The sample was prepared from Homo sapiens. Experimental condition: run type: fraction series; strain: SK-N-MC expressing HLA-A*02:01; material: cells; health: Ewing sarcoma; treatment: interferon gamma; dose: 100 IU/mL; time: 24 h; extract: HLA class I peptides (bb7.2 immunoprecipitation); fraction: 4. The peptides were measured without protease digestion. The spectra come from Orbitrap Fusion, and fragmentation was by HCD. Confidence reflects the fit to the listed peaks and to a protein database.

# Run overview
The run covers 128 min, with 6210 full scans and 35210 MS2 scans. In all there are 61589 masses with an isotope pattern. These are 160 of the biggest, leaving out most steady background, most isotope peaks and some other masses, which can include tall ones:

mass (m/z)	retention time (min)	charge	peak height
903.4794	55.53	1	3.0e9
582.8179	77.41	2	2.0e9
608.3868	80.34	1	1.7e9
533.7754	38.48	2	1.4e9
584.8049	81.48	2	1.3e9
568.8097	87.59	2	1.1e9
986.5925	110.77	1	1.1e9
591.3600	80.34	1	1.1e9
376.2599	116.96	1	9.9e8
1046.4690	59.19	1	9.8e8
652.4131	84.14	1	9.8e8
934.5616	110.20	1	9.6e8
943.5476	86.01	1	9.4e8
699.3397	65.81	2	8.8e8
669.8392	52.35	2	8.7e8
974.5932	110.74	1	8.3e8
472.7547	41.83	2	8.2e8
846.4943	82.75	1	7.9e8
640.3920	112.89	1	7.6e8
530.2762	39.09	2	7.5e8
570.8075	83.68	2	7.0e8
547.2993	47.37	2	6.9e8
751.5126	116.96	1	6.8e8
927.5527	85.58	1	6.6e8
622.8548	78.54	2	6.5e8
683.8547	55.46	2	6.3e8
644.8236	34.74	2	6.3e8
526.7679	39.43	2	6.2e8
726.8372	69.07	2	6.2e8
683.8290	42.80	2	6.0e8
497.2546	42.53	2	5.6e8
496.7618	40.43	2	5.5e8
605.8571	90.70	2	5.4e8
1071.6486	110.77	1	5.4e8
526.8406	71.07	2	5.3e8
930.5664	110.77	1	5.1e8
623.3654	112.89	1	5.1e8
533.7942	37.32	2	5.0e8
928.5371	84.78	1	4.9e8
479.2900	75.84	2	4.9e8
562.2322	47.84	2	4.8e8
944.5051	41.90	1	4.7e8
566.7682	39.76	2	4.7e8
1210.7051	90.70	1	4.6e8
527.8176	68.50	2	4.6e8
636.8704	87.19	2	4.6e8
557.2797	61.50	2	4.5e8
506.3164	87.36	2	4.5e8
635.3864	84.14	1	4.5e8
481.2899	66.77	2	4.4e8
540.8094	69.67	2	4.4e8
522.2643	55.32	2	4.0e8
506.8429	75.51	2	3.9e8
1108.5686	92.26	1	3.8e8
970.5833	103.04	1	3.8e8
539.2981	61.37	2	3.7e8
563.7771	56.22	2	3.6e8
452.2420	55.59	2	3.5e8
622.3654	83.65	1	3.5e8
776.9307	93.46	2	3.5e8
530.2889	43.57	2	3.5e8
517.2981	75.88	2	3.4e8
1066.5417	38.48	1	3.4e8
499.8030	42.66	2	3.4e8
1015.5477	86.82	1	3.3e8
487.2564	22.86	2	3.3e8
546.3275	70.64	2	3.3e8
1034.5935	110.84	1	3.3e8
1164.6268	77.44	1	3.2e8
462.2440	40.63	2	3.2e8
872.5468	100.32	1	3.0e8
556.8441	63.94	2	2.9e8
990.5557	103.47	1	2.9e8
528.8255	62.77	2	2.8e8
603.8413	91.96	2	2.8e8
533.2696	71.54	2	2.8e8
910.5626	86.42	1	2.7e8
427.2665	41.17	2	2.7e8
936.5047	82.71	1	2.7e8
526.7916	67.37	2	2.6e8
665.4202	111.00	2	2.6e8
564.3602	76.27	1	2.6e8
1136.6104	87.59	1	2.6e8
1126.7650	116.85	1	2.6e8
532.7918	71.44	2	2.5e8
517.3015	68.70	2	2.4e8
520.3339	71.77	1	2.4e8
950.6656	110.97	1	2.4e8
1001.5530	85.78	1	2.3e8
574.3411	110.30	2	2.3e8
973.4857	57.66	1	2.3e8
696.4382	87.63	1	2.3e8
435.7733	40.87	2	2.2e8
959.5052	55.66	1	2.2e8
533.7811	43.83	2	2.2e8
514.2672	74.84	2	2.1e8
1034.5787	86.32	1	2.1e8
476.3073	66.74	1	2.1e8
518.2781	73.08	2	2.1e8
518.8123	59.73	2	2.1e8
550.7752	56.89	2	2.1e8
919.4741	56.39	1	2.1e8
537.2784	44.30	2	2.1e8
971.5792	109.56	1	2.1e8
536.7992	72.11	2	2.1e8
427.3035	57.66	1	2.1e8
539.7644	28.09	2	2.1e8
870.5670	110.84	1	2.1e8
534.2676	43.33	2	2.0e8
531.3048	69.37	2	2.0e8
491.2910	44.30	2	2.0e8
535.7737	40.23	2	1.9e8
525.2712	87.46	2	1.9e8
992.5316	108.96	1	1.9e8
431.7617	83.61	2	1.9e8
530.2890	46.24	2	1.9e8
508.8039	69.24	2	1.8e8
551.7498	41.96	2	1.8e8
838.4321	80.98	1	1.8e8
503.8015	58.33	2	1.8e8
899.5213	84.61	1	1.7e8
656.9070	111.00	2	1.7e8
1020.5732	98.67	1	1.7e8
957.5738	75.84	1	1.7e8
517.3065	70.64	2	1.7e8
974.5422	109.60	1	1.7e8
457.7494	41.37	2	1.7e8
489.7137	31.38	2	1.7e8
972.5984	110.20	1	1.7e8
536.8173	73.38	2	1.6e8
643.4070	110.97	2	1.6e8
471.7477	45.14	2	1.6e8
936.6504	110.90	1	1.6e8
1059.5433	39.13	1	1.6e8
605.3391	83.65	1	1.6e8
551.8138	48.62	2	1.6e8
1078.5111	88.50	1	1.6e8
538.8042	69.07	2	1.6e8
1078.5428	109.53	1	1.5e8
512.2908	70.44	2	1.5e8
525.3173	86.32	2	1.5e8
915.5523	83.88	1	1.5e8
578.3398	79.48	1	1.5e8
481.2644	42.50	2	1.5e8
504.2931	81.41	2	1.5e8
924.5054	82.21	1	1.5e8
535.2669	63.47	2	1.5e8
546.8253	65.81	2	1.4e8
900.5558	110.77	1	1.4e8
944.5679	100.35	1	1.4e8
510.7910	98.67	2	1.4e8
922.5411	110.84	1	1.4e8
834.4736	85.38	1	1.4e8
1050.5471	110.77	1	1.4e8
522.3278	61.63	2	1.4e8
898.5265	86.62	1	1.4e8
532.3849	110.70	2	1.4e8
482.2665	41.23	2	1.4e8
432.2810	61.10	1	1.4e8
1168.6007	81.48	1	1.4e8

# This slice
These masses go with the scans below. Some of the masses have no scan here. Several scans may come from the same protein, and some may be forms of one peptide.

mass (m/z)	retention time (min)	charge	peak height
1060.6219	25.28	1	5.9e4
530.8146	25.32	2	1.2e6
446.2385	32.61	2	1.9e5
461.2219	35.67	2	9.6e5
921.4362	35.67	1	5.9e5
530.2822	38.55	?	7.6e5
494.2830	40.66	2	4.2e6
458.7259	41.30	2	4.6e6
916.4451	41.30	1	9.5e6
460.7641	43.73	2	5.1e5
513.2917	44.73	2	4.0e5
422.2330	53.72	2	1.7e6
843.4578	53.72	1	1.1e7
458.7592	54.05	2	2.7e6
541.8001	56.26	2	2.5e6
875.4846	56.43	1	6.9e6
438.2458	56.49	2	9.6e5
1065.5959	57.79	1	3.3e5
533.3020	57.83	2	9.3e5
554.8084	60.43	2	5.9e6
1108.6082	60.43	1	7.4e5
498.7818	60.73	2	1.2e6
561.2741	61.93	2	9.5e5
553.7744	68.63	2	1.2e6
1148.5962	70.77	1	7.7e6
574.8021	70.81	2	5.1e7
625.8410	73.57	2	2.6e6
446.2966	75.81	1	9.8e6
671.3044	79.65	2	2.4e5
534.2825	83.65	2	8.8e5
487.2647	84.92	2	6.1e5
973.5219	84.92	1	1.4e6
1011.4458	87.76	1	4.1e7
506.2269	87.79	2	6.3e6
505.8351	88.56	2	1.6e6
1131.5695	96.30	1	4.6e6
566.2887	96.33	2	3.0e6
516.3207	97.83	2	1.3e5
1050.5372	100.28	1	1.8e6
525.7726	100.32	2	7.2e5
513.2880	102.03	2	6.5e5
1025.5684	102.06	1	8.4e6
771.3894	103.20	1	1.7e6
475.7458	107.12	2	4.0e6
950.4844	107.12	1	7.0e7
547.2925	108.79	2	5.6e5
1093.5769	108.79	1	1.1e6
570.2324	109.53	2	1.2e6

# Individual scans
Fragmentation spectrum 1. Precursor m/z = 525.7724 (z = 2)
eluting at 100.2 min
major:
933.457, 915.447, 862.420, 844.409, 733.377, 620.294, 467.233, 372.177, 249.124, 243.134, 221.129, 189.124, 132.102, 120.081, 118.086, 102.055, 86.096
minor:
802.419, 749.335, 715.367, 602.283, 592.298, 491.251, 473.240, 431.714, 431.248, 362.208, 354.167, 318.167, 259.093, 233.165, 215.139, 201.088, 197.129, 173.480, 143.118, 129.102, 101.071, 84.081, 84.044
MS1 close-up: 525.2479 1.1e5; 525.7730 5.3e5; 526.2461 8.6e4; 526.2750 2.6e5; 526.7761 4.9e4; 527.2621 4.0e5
Shortlist:
- TFIEELEAV | 0.99
Protein: DNA topoisomerase 2-alpha (TOP2A, P11388)
Matched peaks: immonium E-H2O 84.044, immonium L/I 86.096, immonium E 102.055, y1+ 118.086, immonium F 120.081, y2+ 189.124, int(EA) 201.088, int(IE-CO) 215.139, a2+ 221.129, int(IE) 243.134, b2+ 249.124, int(EE) 259.093, y3+ 318.167, int(IEE-H2O) 354.167, b3+ 362.208, int(IEE) 372.177, y4+ 431.248, b4-H2O+ 473.240, b4+ 491.251, a5+ 592.298, b5-H2O+ 602.283, b5+ 620.294, b6-H2O+ 715.367, b6+ 733.377, y7+ 802.419, b7-H2O+ 844.409, b7+ 862.420, b8-H2O+ 915.447, b8+ 933.457

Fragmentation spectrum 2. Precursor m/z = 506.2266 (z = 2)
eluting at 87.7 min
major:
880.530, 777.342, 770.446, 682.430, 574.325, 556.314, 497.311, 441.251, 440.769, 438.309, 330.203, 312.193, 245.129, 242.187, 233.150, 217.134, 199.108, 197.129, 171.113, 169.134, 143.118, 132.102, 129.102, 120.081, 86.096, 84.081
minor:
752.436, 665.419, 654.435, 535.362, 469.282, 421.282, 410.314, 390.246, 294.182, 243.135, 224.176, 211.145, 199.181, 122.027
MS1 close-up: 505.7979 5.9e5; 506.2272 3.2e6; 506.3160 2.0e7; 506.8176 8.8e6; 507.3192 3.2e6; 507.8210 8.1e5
Shortlist:
- GLFEDTNLC | 0.90
Protein: Histone H3.3 (H3-3A, P84243) (or a close relative)
Matched peaks: immonium L/I 86.096, immonium F 120.081, y1+ 122.027, a2+ 143.118, b2+ 171.113, b7+ 777.342

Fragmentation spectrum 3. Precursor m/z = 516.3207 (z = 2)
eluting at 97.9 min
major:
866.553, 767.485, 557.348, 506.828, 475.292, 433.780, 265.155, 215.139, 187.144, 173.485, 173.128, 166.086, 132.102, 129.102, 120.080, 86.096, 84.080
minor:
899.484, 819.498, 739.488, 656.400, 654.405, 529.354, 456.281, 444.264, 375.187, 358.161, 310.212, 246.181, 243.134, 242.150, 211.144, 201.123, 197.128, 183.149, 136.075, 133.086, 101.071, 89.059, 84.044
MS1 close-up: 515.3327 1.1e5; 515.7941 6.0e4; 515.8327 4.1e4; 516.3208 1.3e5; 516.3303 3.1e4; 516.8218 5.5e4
Shortlist:
- KLMAIPLVF | 0.99
Protein: Complex I assembly factor TMEM126B, mitochondrial (TMEM126B, Q8IUX1)
Matched peaks: immonium K-NH3 84.080, immonium L/I 86.096, immonium F 120.080, y1+ 166.086, int(IP-CO) 183.149, int(IP) 211.144, y2+ 265.155, int(PLV) 310.212, b8++ 433.780, b4+ 444.264, y4+ 475.292, a5+ 529.354, b5+ 557.348, b6+ 654.405, a7+ 739.488, b7+ 767.485, b8+ 866.553

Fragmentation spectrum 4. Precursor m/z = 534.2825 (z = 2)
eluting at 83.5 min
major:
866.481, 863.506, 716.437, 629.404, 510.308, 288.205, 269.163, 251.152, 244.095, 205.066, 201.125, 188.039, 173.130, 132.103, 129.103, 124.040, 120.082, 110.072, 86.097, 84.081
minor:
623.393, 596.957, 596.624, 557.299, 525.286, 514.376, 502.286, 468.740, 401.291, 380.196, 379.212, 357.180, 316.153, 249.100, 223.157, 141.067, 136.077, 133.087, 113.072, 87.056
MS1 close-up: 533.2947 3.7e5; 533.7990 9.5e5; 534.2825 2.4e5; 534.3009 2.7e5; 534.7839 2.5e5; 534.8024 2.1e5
Shortlist:
- GM[Oxidation]FSDLIRL | 0.99
Protein: Leucine-rich repeat and immunoglobulin-like domain-containing nogo receptor-interacting protein 2 (LINGO2, Q7L985)
Matched peaks: immonium L/I 86.097, immonium F 120.082, y1+ 132.103, b2-CH4SO+ 141.067, b2+ 205.066, y2+ 288.205, y3+ 401.291, b8++ 468.740, prec-CH4SO++ 502.286, y4+ 514.376, prec-H2O++ 525.286, y5+ 629.404, y6+ 716.437, y7+ 863.506
Another precursor seems to contribute: SLDQIIQHL/2 at m/z 533.80, with b2+ 201.125, y2+ 269.163, b3+ 316.153, y4+ 510.308, b5+ 557.299, y5+ 623.393, y7+ 866.481

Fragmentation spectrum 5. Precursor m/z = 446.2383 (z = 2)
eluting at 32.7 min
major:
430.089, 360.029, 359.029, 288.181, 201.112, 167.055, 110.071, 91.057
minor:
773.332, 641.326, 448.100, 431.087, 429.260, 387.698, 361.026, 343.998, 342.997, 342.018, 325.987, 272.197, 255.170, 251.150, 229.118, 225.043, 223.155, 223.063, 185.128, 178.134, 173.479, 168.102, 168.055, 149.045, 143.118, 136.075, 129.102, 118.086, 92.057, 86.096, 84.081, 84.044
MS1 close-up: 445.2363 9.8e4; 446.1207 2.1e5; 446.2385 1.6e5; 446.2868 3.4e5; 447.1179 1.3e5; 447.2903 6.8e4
Shortlist:
- HIGLSHEV | 0.85
- something else | 0.15
Protein: Cytochrome b5 reductase 4 (CYB5R4, Q7L1T6)
Matched peaks: immonium E-H2O 84.044, immonium L/I 86.096, immonium H 110.071, y1+ 118.086, a2+ 223.155, y2-H2O+ 229.118, b2+ 251.150, b7++ 387.698, y6+ 641.326

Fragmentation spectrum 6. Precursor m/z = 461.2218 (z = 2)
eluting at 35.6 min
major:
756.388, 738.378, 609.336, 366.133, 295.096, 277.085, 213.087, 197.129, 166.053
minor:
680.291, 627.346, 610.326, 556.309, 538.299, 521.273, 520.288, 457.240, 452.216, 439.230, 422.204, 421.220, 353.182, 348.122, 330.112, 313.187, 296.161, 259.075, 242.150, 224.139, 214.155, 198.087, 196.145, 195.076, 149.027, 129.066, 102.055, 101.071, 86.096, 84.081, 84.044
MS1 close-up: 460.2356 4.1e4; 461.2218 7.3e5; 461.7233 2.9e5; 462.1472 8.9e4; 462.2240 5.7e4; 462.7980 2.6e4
Shortlist:
- QLAGSVAEM[Oxidation] | 0.99
Protein: DNA topoisomerase 2-alpha (TOP2A, P11388) (or a close relative)
Matched peaks: immonium E-H2O 84.044, immonium L/I 86.096, a1+ 101.071, immonium E 102.055, int(AG) 129.066, y1+ 166.053, a2+ 214.155, b2-H2O+ 224.139, b2+ 242.150, y2-H2O+ 277.085, y2+ 295.096, b3-NH3+ 296.161, b3+ 313.187, y3-H2O+ 348.122, b4-NH3+ 353.182, y3+ 366.133, b5-H2O+ 439.230, prec-H2O++ 452.216, b5+ 457.240, b6-H2O+ 538.299, b6+ 556.309, b7-H2O+ 609.336, b7+ 627.346, y7+ 680.291, b8-H2O+ 738.378, b8+ 756.388

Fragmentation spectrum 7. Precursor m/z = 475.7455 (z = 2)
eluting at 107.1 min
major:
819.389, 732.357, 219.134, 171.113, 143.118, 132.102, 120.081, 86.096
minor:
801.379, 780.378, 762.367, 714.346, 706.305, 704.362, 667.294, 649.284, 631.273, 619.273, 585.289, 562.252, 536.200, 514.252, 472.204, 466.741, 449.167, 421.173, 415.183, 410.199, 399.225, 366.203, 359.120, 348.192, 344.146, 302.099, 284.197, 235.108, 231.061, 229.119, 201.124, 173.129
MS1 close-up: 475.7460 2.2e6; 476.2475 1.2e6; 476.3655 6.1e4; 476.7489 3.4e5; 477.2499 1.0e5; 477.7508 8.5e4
Shortlist:
- GLIDDAFSL | 0.99
Protein: Thyrotropin-releasing hormone-degrading ectoenzyme (TRHDE, Q9UKU6)
Matched peaks: immonium L/I 86.096, immonium F 120.081, y1+ 132.102, a2+ 143.118, b2+ 171.113, y2-H2O+ 201.124, y2+ 219.134, int(ID) 229.119, int(DD) 231.061, int(FS) 235.108, b3+ 284.197, int(DDA) 302.099, int(IDD) 344.146, y3-H2O+ 348.192, y3+ 366.203, b4+ 399.225, int(IDDA) 415.183, int(DAFS) 421.173, int(DDAF) 449.167, prec-H2O++ 466.741, b5+ 514.252, b6+ 585.289, y6-H2O+ 649.284, y6+ 667.294, a7+ 704.362, b7-H2O+ 714.346, b7+ 732.357, y7-H2O+ 762.367, y7+ 780.378, b8-H2O+ 801.379, b8+ 819.389

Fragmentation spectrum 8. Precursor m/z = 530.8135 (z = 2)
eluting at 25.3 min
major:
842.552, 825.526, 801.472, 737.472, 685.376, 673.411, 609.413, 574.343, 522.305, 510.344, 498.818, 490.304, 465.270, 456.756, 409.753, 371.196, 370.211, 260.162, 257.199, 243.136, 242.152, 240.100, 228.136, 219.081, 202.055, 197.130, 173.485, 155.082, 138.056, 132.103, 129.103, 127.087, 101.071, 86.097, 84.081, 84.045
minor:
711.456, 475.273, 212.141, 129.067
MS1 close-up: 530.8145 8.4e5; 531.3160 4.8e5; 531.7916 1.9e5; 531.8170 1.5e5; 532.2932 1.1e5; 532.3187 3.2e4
Shortlist:
- AM[Oxidation]KKVVQQL | 0.99
Protein: Guanine nucleotide-binding protein G(I)/G(S)/G(O) subunit gamma-5 (GNG5, P63218)
Matched peaks: immonium Q-NH3 84.045, immonium K-NH3 84.081, immonium L/I 86.097, immonium Q 101.071, y1+ 132.103, b2-CH4SO+ 155.082, b2+ 219.081, y2-H2O+ 242.152, y2-NH3+ 243.136, y2+ 260.162, y3-H2O+ 370.211, y3-NH3+ 371.196, b8-NH3++ 456.756, b8++ 465.270, b4+ 475.273, prec-CH4SO++ 498.818, b5-CH4SO+ 510.344, prec-NH3++ 522.305, b5+ 574.343, b6-CH4SO+ 609.413, b6+ 673.411, b7-CH4SO+ 737.472, b7+ 801.472, y7-NH3+ 825.526, y7+ 842.552

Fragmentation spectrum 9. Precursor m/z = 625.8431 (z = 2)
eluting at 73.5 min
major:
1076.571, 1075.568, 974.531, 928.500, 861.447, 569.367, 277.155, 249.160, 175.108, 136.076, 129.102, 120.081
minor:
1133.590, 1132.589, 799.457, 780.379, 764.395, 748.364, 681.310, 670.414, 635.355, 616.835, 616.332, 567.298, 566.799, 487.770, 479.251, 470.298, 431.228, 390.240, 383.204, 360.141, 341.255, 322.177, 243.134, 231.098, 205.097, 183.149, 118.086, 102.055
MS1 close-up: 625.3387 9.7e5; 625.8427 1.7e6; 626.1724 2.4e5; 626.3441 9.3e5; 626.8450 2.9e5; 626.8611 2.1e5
Shortlist:
- YLLPERPSYL | 0.99
Protein: Activated CDC42 kinase 1 (TNK2, Q07912)
Matched peaks: immonium E 102.055, immonium Y 136.076, a2+ 249.160, b2+ 277.155, int(PER) 383.204, b3+ 390.240, y7++ 431.228, y4+ 479.251, y8++ 487.770, b5+ 616.332, prec-H2O++ 616.835, y5+ 635.355, y6+ 764.395, y7+ 861.447, y8+ 974.531
Another precursor seems to contribute: KVLEVTEEFGV/2 at m/z 625.34, with y1+ 118.086, y2+ 175.108, y3+ 322.177, b3+ 341.255, b4+ 470.298, b5+ 569.367, b6+ 670.414, y6+ 681.310, y7+ 780.379, b7+ 799.457, b8+ 928.500, b9+ 1075.568, b10+ 1132.589

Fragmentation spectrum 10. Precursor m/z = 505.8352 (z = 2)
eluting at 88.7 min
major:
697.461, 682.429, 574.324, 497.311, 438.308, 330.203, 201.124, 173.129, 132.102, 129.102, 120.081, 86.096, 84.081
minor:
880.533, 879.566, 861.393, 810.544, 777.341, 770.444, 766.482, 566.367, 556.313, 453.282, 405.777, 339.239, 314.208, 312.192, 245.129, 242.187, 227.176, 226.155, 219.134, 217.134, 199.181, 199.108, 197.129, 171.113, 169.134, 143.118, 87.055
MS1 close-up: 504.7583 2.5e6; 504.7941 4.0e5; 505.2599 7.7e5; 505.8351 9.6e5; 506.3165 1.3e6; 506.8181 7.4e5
Shortlist: not identified

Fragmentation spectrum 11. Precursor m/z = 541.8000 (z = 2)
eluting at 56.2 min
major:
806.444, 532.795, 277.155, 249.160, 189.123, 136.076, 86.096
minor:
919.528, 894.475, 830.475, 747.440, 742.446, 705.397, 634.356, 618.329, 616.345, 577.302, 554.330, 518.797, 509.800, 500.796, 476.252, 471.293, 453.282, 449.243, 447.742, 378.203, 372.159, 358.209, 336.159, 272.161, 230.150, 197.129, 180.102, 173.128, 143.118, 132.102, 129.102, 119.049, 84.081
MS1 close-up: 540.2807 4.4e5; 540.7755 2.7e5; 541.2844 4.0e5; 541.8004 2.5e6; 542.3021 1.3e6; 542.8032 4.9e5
Shortlist:
- YLTKQLM[Oxidation]GL | 0.99
Protein: Histone deacetylase 4 (HDAC4, P56524)
Matched peaks: immonium K-NH3 84.081, immonium L/I 86.096, y1+ 132.102, immonium Y 136.076, y2+ 189.123, int(TK) 230.150, a2+ 249.160, y3-CH4SO+ 272.161, b2+ 277.155, y3+ 336.159, int(TKQ) 358.209, b3+ 378.203, b7++ 447.742, y4+ 449.243, int(LTKQ) 471.293, b8++ 476.252, prec-CH4SO++ 509.800, prec-H2O++ 532.795, y5+ 577.302, b5-H2O+ 616.345, b5+ 634.356, y6+ 705.397, y7-CH4SO+ 742.446, b6+ 747.440, y7+ 806.444, b7-CH4SO+ 830.475, b7+ 894.475, y8+ 919.528

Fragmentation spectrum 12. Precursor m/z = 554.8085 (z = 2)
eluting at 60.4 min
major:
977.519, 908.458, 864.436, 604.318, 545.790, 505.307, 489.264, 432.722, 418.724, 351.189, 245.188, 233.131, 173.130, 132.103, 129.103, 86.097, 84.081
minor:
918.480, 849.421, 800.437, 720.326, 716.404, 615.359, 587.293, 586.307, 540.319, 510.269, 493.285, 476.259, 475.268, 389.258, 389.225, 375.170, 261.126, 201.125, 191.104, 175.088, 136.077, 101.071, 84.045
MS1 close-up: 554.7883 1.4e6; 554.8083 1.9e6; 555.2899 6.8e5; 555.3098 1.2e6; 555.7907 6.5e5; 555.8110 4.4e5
Shortlist:
- KM[Oxidation]LSQPYLL | 0.99
Protein: Elongation factor Ts, mitochondrial (TSFM, P43897)
Matched peaks: immonium Q-NH3 84.045, immonium K-NH3 84.081, immonium L/I 86.097, immonium Q 101.071, y1+ 132.103, immonium Y 136.077, int(LS-CO) 173.130, int(LS) 201.125, int(PY-CO) 233.131, y2+ 245.188, int(PY) 261.126, b6++ 351.189, b3+ 389.225, b7++ 432.722, b4+ 476.259, b8++ 489.264, y4+ 505.307, b5-CH4SO+ 540.319, b5-H2O+ 586.307, b5-NH3+ 587.293, b5+ 604.318, b7-CH4SO+ 800.437, b7+ 864.436, b8+ 977.519

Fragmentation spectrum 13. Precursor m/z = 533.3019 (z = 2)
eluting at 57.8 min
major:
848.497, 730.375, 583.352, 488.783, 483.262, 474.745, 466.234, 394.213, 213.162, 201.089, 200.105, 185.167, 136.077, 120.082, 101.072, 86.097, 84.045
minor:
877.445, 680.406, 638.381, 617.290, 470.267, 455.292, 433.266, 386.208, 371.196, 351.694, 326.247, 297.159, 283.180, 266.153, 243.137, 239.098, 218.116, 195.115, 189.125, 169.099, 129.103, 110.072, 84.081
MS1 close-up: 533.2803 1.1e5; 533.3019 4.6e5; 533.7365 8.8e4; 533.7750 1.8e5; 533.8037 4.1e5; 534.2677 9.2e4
Shortlist:
- VLLEQPPAQA | 0.99
Protein: Histone deacetylase 4 (HDAC4, P56524)
Matched peaks: immonium E-H2O 84.045, immonium L/I 86.097, immonium Q 101.072, int(PA) 169.099, a2+ 185.167, int(PP) 195.115, y2-H2O+ 200.105, y2-NH3+ 201.089, b2+ 213.162, y2+ 218.116, int(LE) 243.137, int(PPA) 266.153, int(PAQ) 297.159, b3+ 326.247, int(LEQ) 371.196, y4+ 386.208, int(QPPA) 394.213, b4+ 455.292, y5-NH3+ 466.234, y5+ 483.262, b5+ 583.352, b6+ 680.406, b8+ 848.497

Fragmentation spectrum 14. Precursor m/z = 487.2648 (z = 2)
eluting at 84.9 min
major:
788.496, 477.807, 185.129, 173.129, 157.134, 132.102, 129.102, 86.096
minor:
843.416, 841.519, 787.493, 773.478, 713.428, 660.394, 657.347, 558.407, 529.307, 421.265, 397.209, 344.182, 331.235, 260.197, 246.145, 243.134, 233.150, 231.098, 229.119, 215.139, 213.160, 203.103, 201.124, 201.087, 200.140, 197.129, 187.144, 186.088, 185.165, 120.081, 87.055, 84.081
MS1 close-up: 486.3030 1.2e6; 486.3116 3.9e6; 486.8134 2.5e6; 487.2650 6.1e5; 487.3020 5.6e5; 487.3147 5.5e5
Shortlist:
- ELAETLANL | 0.95
Protein: Chromatin modification-related protein MEAF6 (MEAF6, Q9HAF1)
Matched peaks: immonium L/I 86.096, immonium N 87.055, y1+ 132.102, a2+ 215.139, y2-NH3+ 229.119, b2+ 243.134, y2+ 246.145, int(ETL) 344.182, b6+ 657.347

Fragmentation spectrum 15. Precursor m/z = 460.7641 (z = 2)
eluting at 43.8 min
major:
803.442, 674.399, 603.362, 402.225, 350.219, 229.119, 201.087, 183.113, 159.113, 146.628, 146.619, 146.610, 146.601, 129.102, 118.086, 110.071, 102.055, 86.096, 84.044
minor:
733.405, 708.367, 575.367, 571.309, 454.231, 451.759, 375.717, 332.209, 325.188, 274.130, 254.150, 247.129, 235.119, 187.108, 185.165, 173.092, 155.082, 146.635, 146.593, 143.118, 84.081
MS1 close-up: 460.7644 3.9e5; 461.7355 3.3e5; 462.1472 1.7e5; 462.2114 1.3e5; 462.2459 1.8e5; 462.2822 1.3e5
Shortlist:
- LVHPGVAEV | 0.98
Protein: Polymerase delta-interacting protein 3 (POLDIP3, Q9BY77)
Matched peaks: immonium E-H2O 84.044, immonium L/I 86.096, immonium E 102.055, immonium H 110.071, y1+ 118.086, int(PG) 155.082, int(AE-CO) 173.092, a2+ 185.165, int(AE) 201.087, y2-H2O+ 229.119, int(HP) 235.119, y2+ 247.129, int(PGV) 254.150, int(PGVA) 325.188, b3-H2O+ 332.209, b3+ 350.219, b8++ 402.225, prec-H2O++ 451.759, int(PGVAE) 454.231, y6+ 571.309, a6+ 575.367, b6+ 603.362, b7+ 674.399, y7+ 708.367, b8+ 803.442

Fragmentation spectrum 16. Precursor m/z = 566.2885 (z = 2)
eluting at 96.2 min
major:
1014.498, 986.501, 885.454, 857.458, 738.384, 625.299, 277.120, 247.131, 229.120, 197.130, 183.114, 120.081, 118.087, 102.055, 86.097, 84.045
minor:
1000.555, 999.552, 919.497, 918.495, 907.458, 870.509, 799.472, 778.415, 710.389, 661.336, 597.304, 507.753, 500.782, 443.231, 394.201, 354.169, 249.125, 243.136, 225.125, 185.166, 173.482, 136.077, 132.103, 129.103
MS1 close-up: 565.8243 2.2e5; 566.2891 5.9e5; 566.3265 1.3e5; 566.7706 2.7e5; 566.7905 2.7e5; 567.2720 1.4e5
Shortlist:
- [Gln->pyro-Glu]-QIEDRIFEV | 0.99
Protein: Tripartite motif-containing protein 66 (TRIM66, O15016)
Matched peaks: a1+ 84.045, immonium L/I 86.097, immonium E 102.055, y1+ 118.087, immonium F 120.081, a2+ 197.130, b2+ 225.125, y2-H2O+ 229.120, int(IE) 243.136, y2+ 247.131, int(FE-CO) 249.125, int(FE) 277.120, b3+ 354.169, y3+ 394.201, b7++ 443.231, b8++ 507.753, a5+ 597.304, b5+ 625.299, a6+ 710.389, b6+ 738.384, y6+ 778.415, a7+ 857.458, b7+ 885.454, y7+ 907.458, a8+ 986.501, b8+ 1014.498
Another precursor seems to contribute: VLWRMIAEL/2 at m/z 565.82, with y1+ 132.103, b6+ 799.472, b7+ 870.509, y7+ 918.495, b8+ 999.552

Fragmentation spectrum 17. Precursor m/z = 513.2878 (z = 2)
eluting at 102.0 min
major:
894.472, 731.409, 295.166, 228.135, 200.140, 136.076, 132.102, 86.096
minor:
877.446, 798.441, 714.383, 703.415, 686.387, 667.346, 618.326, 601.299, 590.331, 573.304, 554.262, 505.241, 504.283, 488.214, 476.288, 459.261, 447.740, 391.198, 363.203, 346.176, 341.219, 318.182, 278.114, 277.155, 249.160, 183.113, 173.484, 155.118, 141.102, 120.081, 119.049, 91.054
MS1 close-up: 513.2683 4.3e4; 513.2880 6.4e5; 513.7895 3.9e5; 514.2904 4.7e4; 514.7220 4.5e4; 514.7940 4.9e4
Shortlist:
- NIIGGYIYL | 0.99
Protein: Peroxisomal biogenesis factor 3 (PEX3, P56589)
Matched peaks: immonium L/I 86.096, y1+ 132.102, immonium Y 136.076, a2+ 200.140, b2+ 228.135, y2-H2O+ 277.155, int(GGY) 278.114, y2+ 295.166, b3+ 341.219, int(IGGY) 391.198, prec-H2O++ 504.283, a6+ 590.331, b6-NH3+ 601.299, b6+ 618.326, a7+ 703.415, b7-NH3+ 714.383, b7+ 731.409, y7+ 798.441, b8-NH3+ 877.446, b8+ 894.472

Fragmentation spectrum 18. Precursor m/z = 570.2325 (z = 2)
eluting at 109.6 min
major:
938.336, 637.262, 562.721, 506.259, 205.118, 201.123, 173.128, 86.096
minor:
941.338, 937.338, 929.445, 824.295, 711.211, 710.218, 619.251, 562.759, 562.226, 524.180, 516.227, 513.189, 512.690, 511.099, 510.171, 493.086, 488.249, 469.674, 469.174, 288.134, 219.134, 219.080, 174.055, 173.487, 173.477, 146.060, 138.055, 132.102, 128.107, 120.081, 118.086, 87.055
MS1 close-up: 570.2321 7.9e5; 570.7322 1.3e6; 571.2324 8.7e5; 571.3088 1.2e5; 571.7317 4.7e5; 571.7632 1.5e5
Shortlist: unassigned

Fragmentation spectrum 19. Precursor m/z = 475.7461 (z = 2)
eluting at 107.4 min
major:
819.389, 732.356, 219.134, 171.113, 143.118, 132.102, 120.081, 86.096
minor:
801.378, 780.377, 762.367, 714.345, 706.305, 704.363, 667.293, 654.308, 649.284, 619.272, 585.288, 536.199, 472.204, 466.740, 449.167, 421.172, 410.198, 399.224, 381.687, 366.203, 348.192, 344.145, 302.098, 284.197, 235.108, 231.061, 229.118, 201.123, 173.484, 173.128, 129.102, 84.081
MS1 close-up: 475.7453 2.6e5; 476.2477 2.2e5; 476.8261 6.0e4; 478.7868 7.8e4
Same precursor as scan 7 and at about the same time. Recurring here: that scan's b6+, b7+, b8+, y1+, y2+, y3+, y6+ and y7+.
Shortlist:
- GLIDDAFSL | 0.99
Protein: Thyrotropin-releasing hormone-degrading ectoenzyme (TRHDE, Q9UKU6)
Matched peaks: immonium L/I 86.096, immonium F 120.081, y1+ 132.102, a2+ 143.118, b2+ 171.113, y2-H2O+ 201.123, y2+ 219.134, int(ID) 229.118, int(DD) 231.061, int(FS) 235.108, b3+ 284.197, int(DDA) 302.098, int(IDD) 344.145, y3-H2O+ 348.192, y3+ 366.203, b4+ 399.224, int(DAFS) 421.172, int(DDAF) 449.167, prec-H2O++ 466.740, b6+ 585.288, y6-H2O+ 649.284, y6+ 667.293, a7+ 704.363, b7-H2O+ 714.345, b7+ 732.356, y7-H2O+ 762.367, y7+ 780.377, b8-H2O+ 801.378, b8+ 819.389

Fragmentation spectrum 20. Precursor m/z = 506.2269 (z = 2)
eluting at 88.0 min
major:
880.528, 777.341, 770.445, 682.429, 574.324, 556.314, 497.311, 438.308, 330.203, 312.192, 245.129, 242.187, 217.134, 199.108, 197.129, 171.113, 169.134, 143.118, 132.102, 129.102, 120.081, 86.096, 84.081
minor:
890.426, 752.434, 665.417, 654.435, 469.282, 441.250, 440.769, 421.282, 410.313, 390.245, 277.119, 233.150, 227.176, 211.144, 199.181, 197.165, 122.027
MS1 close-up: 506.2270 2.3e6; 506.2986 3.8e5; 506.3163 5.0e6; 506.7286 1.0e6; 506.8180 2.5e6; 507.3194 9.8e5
Same precursor as scan 2 and at about the same time. Shared peaks include scan 2's b2+, b7+ and y1+.
Shortlist:
- GLFEDTNLC | 0.90
Protein: Histone H3.3 (H3-3A, P84243) (or a close relative)
Matched peaks: immonium L/I 86.096, immonium F 120.081, y1+ 122.027, a2+ 143.118, b2+ 171.113, b7+ 777.341, b8+ 890.426

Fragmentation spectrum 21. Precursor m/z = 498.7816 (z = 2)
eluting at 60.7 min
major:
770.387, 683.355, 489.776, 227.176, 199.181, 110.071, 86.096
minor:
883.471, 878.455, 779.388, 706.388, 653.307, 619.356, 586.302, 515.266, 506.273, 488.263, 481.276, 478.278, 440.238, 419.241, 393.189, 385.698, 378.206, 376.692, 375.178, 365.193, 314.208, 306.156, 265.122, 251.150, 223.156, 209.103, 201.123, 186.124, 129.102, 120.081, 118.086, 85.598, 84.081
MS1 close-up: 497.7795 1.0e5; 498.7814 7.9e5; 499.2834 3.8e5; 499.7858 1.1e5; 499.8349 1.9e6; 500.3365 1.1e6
Shortlist:
- LLSPAHIM[Oxidation]V | 0.99
Protein: RCC1 and BTB domain-containing protein 1 (RCBTB1, Q8NDN9)
Matched peaks: immonium L/I 86.096, immonium H 110.071, y1+ 118.086, a2+ 199.181, y2-CH4SO+ 201.123, int(AH) 209.103, int(HI-CO) 223.156, b2+ 227.176, int(HI) 251.150, y2+ 265.122, int(PAH) 306.156, b3+ 314.208, y7-H2O++ 376.692, y3+ 378.206, y7++ 385.698, int(SPAH) 393.189, int(PAHI) 419.241, b8++ 440.238, prec-H2O++ 489.776, y4+ 515.266, y5+ 586.302, b6+ 619.356, y6+ 683.355, y7-CH4SO+ 706.388, y7+ 770.387, y8+ 883.471

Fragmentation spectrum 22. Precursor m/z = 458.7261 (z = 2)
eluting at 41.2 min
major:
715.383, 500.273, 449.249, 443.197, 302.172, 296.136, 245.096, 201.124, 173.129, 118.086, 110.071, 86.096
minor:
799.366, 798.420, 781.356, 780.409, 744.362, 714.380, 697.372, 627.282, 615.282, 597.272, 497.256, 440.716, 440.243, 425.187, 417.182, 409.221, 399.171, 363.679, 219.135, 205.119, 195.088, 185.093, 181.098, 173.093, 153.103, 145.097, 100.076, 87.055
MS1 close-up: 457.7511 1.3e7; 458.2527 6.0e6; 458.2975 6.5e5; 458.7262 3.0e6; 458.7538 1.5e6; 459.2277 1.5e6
Shortlist:
- ATPM[Oxidation]PTPSV | 0.99
Protein: Protein strawberry notch homolog 1 (SBNO1, A3KN83)
Matched peaks: y1-H2O+ 100.076, y1+ 118.086, a2+ 145.097, b2+ 173.093, y2+ 205.119, y3+ 302.172, b4-H2O+ 399.171, b4+ 417.182, int(TPM[Oxidation]P) 443.197, y5+ 500.273, b6-H2O+ 597.272, b6+ 615.282, int(PM[Oxidation]PTPS) 627.282, y7+ 744.362, b8-H2O+ 781.356, b8+ 799.366

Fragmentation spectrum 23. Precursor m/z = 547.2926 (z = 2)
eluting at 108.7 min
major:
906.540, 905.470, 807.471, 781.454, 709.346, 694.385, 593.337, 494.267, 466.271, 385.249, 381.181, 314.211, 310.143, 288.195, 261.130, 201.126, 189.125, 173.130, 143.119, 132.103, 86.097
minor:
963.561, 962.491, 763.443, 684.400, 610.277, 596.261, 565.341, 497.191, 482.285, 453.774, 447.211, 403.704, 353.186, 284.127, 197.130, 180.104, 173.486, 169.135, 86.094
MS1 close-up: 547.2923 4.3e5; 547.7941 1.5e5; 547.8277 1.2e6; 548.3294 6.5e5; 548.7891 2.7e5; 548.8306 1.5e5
Shortlist:
- IM[Oxidation]WYVPVGI | 0.99
Protein: Neutral amino acid transporter A (SLC1A4, P43007)
Matched peaks: immonium L/I 86.097, y1+ 132.103, y2+ 189.125, b2-CH4SO+ 197.130, b2+ 261.130, y3+ 288.195, y4+ 385.249, b3+ 447.211, int(M[Oxidation]WY) 497.191, int(M[Oxidation]WYV) 596.261, b4+ 610.277, b5+ 709.346, b7+ 905.470, b8+ 962.491
Another precursor seems to contribute: SLLPPDALVGL/2 at m/z 547.83, with b2+ 201.126, b3+ 314.211, y7+ 684.400, b7+ 694.385, y8+ 781.454, b8+ 807.471, b9+ 906.540, b10+ 963.561

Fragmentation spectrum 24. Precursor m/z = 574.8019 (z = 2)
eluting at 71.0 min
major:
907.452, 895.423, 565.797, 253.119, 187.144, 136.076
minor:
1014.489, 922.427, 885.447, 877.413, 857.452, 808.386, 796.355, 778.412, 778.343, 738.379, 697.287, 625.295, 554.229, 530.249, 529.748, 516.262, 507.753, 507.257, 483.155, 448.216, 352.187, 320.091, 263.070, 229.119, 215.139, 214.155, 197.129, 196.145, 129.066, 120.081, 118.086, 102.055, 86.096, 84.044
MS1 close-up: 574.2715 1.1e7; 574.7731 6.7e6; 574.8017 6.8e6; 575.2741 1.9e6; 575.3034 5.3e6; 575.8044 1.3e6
Relative to scan 16, this peptide measures about 17.03 Da heavier. The peaks in common include that scan's y1+, y6+ and y7+. Moved by the same mass, divided by the ion's charge: that scan's b8++ to 516.262.
Shortlist:
- QIEDRIFEV | 0.90
Protein: Tripartite motif-containing protein 66 (TRIM66, O15016)
Matched peaks: immonium E-H2O 84.044, immonium L/I 86.096, immonium E 102.055, y1+ 118.086, immonium F 120.081, a2+ 214.155, y2-H2O+ 229.119, b8-H2O++ 507.257, b8-NH3++ 507.753, b8++ 516.262, prec-H2O++ 565.797, b5-NH3+ 625.295, b6-NH3+ 738.379, y6+ 778.412, b7-NH3+ 885.447, y7+ 907.452, b8-NH3+ 1014.489

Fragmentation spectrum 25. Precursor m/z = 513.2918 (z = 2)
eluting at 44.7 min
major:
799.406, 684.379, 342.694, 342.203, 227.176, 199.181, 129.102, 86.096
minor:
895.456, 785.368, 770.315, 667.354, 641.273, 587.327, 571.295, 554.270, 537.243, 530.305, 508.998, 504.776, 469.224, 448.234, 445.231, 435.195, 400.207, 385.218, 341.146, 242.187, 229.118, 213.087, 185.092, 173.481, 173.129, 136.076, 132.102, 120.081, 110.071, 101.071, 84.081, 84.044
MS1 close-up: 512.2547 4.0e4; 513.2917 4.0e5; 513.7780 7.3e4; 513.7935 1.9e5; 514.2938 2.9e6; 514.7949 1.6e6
Shortlist:
- LLDPGQRNI | 0.99
Protein: Zinc finger protein 490 (ZNF490, Q9ULM2)
Matched peaks: immonium Q-NH3 84.044, immonium L/I 86.096, immonium Q 101.071, y1+ 132.102, int(DP-CO) 185.092, a2+ 199.181, int(DP) 213.087, b2+ 227.176, y2-NH3+ 229.118, b3+ 342.203, y6++ 342.694, y3-NH3+ 385.218, y7++ 400.207, y8-NH3++ 448.234, prec-NH3++ 504.776, y4+ 530.305, y5+ 587.327, y6-NH3+ 667.354, y6+ 684.379, y7+ 799.406, y8-NH3+ 895.456

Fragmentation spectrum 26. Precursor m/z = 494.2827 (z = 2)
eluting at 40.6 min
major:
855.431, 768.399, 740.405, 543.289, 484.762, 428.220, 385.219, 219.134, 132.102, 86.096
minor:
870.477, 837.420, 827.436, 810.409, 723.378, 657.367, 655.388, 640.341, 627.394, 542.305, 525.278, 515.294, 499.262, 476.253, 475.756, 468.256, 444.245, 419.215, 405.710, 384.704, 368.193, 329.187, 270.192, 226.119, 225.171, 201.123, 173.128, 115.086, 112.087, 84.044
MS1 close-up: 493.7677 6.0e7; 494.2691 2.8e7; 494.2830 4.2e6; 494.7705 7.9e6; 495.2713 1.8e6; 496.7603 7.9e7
Shortlist:
- RLANSISQV | 0.95
Protein: Tripartite motif-containing protein 66 (TRIM66, O15016)
Matched peaks: immonium Q-NH3 84.044, immonium L/I 86.096, immonium R-NH3 112.087, b4-H2O++ 219.134, b2+ 270.192, b5-NH3+ 525.278, b5+ 542.305, a6+ 627.394, b6+ 655.388, b8+ 870.477
Another precursor seems to contribute: RLDTGPQSL/2 at m/z 493.77, with y1+ 132.102, b3+ 385.219, y4+ 444.245, b5+ 543.289, b6+ 640.341, b7+ 768.399, b8+ 855.431

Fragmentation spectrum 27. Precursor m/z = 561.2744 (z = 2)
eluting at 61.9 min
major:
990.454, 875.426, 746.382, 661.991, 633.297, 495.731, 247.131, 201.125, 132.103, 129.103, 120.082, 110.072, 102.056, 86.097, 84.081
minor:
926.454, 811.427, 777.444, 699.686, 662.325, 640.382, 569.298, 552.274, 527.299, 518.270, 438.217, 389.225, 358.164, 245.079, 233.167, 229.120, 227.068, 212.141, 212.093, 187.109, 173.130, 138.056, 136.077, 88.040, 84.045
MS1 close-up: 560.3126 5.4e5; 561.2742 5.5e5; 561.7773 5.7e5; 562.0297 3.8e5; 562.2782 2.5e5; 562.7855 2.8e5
Shortlist:
- KM[Oxidation]LEDLEDL | 0.99
Protein: Suppressor of fused homolog (SUFU, Q9UMX1)
Matched peaks: immonium E-H2O 84.045, immonium K-NH3 84.081, immonium L/I 86.097, immonium D 88.040, immonium E 102.056, y1+ 132.103, b2-CH4SO+ 212.141, int(ED-H2O) 227.068, y2-H2O+ 229.120, int(ED) 245.079, y2+ 247.131, y3-H2O+ 358.164, b3+ 389.225, b7++ 438.217, b8++ 495.731, b4+ 518.270, prec-H2O++ 552.274, b5-CH4SO+ 569.298, b5+ 633.297, b6+ 746.382, b7-CH4SO+ 811.427, b7+ 875.426, b8-CH4SO+ 926.454, b8+ 990.454

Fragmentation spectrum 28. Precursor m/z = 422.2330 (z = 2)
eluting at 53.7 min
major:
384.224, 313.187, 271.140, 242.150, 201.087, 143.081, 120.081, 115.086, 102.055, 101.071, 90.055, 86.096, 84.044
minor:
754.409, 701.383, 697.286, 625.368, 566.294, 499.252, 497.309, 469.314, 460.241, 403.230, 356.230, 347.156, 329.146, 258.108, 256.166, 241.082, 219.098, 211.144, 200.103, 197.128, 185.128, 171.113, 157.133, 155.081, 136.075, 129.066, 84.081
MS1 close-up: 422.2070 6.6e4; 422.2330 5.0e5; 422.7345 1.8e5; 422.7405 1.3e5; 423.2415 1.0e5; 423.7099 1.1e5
Shortlist:
- AAIGALQEA | 0.99
Protein: Histone H3.3 (H3-3A, P84243) (or a close relative)
Matched peaks: immonium E-H2O 84.044, immonium L/I 86.096, y1+ 90.055, immonium Q 101.071, immonium E 102.055, a2+ 115.086, int(GA) 129.066, b2+ 143.081, int(AI-CO) 157.133, int(IG) 171.113, int(AI) 185.128, y2-H2O+ 201.087, y2+ 219.098, int(LQ) 242.150, b3+ 256.166, int(QE) 258.108, b4+ 313.187, y3-H2O+ 329.146, y3+ 347.156, a5+ 356.230, b5+ 384.224, y4+ 460.241, a6+ 469.314, b6+ 497.309, b7+ 625.368, y7+ 701.383, b8+ 754.409

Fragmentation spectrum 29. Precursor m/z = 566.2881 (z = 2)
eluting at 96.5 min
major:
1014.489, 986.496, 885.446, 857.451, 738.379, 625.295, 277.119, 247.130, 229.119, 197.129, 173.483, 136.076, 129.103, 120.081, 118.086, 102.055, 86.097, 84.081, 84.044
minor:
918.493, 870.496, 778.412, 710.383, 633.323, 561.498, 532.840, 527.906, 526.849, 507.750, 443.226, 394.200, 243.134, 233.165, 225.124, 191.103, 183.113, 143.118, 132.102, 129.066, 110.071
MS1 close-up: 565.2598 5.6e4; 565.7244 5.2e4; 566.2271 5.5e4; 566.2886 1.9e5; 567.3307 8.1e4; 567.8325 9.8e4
The same precursor as scan 16 and at about the same time. The peaks in common include scan 16's b7+, b7++, b8+, b8++, y1+, y2+, y3+ and y6+.
Shortlist:
- [Gln->pyro-Glu]-QIEDRIFEV | 0.98
Protein: Tripartite motif-containing protein 66 (TRIM66, O15016)
Matched peaks: a1+ 84.044, immonium L/I 86.097, immonium E 102.055, y1+ 118.086, immonium F 120.081, a2+ 197.129, b2+ 225.124, y2-H2O+ 229.119, int(IE) 243.134, y2+ 247.130, int(FE) 277.119, y3+ 394.200, b7++ 443.226, b8++ 507.750, b5+ 625.295, a6+ 710.383, b6+ 738.379, y6+ 778.412, a7+ 857.451, b7+ 885.446, a8+ 986.496, b8+ 1014.489

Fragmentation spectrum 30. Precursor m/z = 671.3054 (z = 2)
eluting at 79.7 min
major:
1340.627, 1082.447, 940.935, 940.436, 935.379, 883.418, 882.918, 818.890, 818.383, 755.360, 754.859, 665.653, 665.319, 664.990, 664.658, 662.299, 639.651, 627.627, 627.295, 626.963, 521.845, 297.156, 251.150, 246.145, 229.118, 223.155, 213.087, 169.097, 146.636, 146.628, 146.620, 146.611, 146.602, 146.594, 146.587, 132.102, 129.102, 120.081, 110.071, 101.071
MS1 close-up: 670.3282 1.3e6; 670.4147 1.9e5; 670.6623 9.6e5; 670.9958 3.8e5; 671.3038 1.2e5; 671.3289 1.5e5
Shortlist:
- TM[Oxidation]AGIDQSDFQL | 0.70
- something else | 0.30
Protein: Centrosomal protein of 78 kDa (CEP78, Q5JTW2), if the peptide is right
Matched peaks: immonium Q 101.071, immonium F 120.081, y1+ 132.102, prec-H2O++ 662.299, b9+ 935.379, b10+ 1082.447

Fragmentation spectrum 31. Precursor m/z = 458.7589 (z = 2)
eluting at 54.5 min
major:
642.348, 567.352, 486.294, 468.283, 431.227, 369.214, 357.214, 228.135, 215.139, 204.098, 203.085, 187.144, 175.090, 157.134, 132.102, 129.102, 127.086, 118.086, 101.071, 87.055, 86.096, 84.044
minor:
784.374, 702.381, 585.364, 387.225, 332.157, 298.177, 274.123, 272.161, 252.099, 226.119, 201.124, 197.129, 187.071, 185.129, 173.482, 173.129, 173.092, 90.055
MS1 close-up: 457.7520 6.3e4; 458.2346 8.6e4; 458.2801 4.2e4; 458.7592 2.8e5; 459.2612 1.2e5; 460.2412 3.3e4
Shortlist:
- TLTAVVQNA | 0.99
Protein: Protein strawberry notch homolog 1 (SBNO1, A3KN83)
Matched peaks: immonium Q-NH3 84.044, immonium L/I 86.096, immonium N 87.055, y1+ 90.055, immonium Q 101.071, int(TA) 173.092, y2-NH3+ 187.071, a2+ 187.144, b2-H2O+ 197.129, y2+ 204.098, b2+ 215.139, int(VQ) 228.135, int(TAV) 272.161, b3-H2O+ 298.177, y3+ 332.157, b4-H2O+ 369.214, b4+ 387.225, y4+ 431.227, b5-H2O+ 468.283, b5+ 486.294, b6-H2O+ 567.352, b6+ 585.364, y7+ 702.381

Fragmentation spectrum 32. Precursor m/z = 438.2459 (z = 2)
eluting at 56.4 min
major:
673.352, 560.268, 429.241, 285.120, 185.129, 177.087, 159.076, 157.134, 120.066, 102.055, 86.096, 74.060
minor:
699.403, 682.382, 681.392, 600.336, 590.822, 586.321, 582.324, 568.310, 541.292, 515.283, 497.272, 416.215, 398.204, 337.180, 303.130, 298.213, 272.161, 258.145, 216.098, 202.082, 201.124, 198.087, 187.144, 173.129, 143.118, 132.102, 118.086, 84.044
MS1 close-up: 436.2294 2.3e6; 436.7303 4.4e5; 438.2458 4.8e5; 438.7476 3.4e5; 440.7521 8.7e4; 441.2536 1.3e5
Shortlist:
- ALLSNTVGT | 0.99
Protein: Calcium/calmodulin-dependent protein kinase kinase 2 (CAMKK2, Q96RR4)
Matched peaks: immonium T 74.060, immonium L/I 86.096, y1-H2O+ 102.055, y1+ 120.066, a2+ 157.134, y2-H2O+ 159.076, int(LS-CO) 173.129, y2+ 177.087, b2+ 185.129, int(NT-H2O) 198.087, int(LS) 201.124, int(SN) 202.082, int(NT) 216.098, y3-H2O+ 258.145, int(SNT-H2O) 285.120, b3+ 298.213, int(SNT) 303.130, int(LSNT) 416.215, prec-H2O++ 429.241, y6-H2O+ 560.268, b6-H2O+ 582.324, b6+ 600.336, y7-H2O+ 673.352, b7-H2O+ 681.392, b7-NH3+ 682.382, b7+ 699.403

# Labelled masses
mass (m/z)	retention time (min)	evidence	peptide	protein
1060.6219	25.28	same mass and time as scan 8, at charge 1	AM[Oxidation]KKVVQQL	GNG5
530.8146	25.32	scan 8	AM[Oxidation]KKVVQQL	GNG5
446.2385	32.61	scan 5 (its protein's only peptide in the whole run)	HIGLSHEV	CYB5R4 (rests on one peptide)
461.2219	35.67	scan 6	QLAGSVAEM[Oxidation]	TOP2A (or a close relative)
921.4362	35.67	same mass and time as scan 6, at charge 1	QLAGSVAEM[Oxidation]	TOP2A (or a close relative)
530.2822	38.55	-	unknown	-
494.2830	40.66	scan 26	RLANSISQV	TRIM66
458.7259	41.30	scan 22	ATPM[Oxidation]PTPSV	SBNO1
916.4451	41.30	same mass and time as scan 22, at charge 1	ATPM[Oxidation]PTPSV	SBNO1
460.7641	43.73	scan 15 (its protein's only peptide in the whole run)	LVHPGVAEV	POLDIP3 (rests on one peptide)
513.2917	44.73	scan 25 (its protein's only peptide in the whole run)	LLDPGQRNI	ZNF490 (rests on one peptide)
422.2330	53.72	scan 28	AAIGALQEA	H3-3A (or a close relative)
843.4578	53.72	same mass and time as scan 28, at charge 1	AAIGALQEA	H3-3A (or a close relative)
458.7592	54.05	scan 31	TLTAVVQNA	SBNO1
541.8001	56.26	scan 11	YLTKQLM[Oxidation]GL	HDAC4
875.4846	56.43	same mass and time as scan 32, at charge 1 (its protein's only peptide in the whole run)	ALLSNTVGT	CAMKK2 (rests on one peptide)
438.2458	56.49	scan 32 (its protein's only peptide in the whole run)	ALLSNTVGT	CAMKK2 (rests on one peptide)
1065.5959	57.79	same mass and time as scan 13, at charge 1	VLLEQPPAQA	HDAC4
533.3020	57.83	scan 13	VLLEQPPAQA	HDAC4
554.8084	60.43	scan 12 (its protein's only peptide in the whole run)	KM[Oxidation]LSQPYLL	TSFM (rests on one peptide)
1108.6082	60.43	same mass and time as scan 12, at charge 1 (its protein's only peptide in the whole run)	KM[Oxidation]LSQPYLL	TSFM (rests on one peptide)
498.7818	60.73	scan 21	LLSPAHIM[Oxidation]V	RCBTB1
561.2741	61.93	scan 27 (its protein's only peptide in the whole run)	KM[Oxidation]LEDLEDL	SUFU (rests on one peptide)
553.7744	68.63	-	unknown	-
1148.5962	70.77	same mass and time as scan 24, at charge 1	QIEDRIFEV	TRIM66
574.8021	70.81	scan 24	QIEDRIFEV	TRIM66
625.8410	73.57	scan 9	YLLPERPSYL	TNK2
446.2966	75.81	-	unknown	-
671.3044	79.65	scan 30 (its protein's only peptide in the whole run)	TM[Oxidation]AGIDQSDFQL (uncertain)	CEP78, if the peptide is right (rests on one peptide)
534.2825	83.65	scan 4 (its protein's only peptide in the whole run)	GM[Oxidation]FSDLIRL	LINGO2 (rests on one peptide)
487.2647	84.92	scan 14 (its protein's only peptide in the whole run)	ELAETLANL	MEAF6 (rests on one peptide)
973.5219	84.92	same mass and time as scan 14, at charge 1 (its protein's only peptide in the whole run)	ELAETLANL	MEAF6 (rests on one peptide)
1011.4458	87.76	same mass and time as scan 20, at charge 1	GLFEDTNLC	H3-3A (or a close relative)
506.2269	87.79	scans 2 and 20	GLFEDTNLC	H3-3A (or a close relative)
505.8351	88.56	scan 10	unknown	-
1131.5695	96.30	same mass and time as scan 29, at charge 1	[Gln->pyro-Glu]-QIEDRIFEV	TRIM66
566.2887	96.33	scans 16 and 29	[Gln->pyro-Glu]-QIEDRIFEV	TRIM66
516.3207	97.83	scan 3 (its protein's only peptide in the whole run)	KLMAIPLVF	TMEM126B (rests on one peptide)
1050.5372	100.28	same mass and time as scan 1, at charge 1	TFIEELEAV	TOP2A
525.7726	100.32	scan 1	TFIEELEAV	TOP2A
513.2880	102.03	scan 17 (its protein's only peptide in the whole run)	NIIGGYIYL	PEX3 (rests on one peptide)
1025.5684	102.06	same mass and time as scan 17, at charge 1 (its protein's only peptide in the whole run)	NIIGGYIYL	PEX3 (rests on one peptide)
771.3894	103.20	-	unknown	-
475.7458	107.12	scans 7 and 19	GLIDDAFSL	TRHDE
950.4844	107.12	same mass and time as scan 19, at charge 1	GLIDDAFSL	TRHDE
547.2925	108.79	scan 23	IM[Oxidation]WYVPVGI	SLC1A4
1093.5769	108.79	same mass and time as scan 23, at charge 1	IM[Oxidation]WYVPVGI	SLC1A4
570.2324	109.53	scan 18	unknown	-

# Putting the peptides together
- Scans 1 and 6: 2 peptides of DNA topoisomerase 2-alpha (TOP2A, P11388). These scans cover residues 746-754 and 1173-1181 of its 1531 residues. 1 of the peptides could also come from a close relative.
- Scans 2, 20 and 28: 2 peptides of Histone H3.3 (H3-3A, P84243). These scans cover residues 88-96 and 103-111 of its 136 residues. Each could also come from a close relative.
- Scans 11 and 13: 2 peptides of Histone deacetylase 4 (HDAC4, P56524). These scans cover residues 418-427 and 955-963 of its 1084 residues.
- Scans 16, 24, 26 and 29: 2 peptides of Tripartite motif-containing protein 66 (TRIM66, O15016). These scans cover residues 236-244 and 1343-1351 of its 1351 residues.
- Scans 22 and 31: 2 peptides of Protein strawberry notch homolog 1 (SBNO1, A3KN83). These scans cover residues 34-42 and 1128-1136 of its 1393 residues.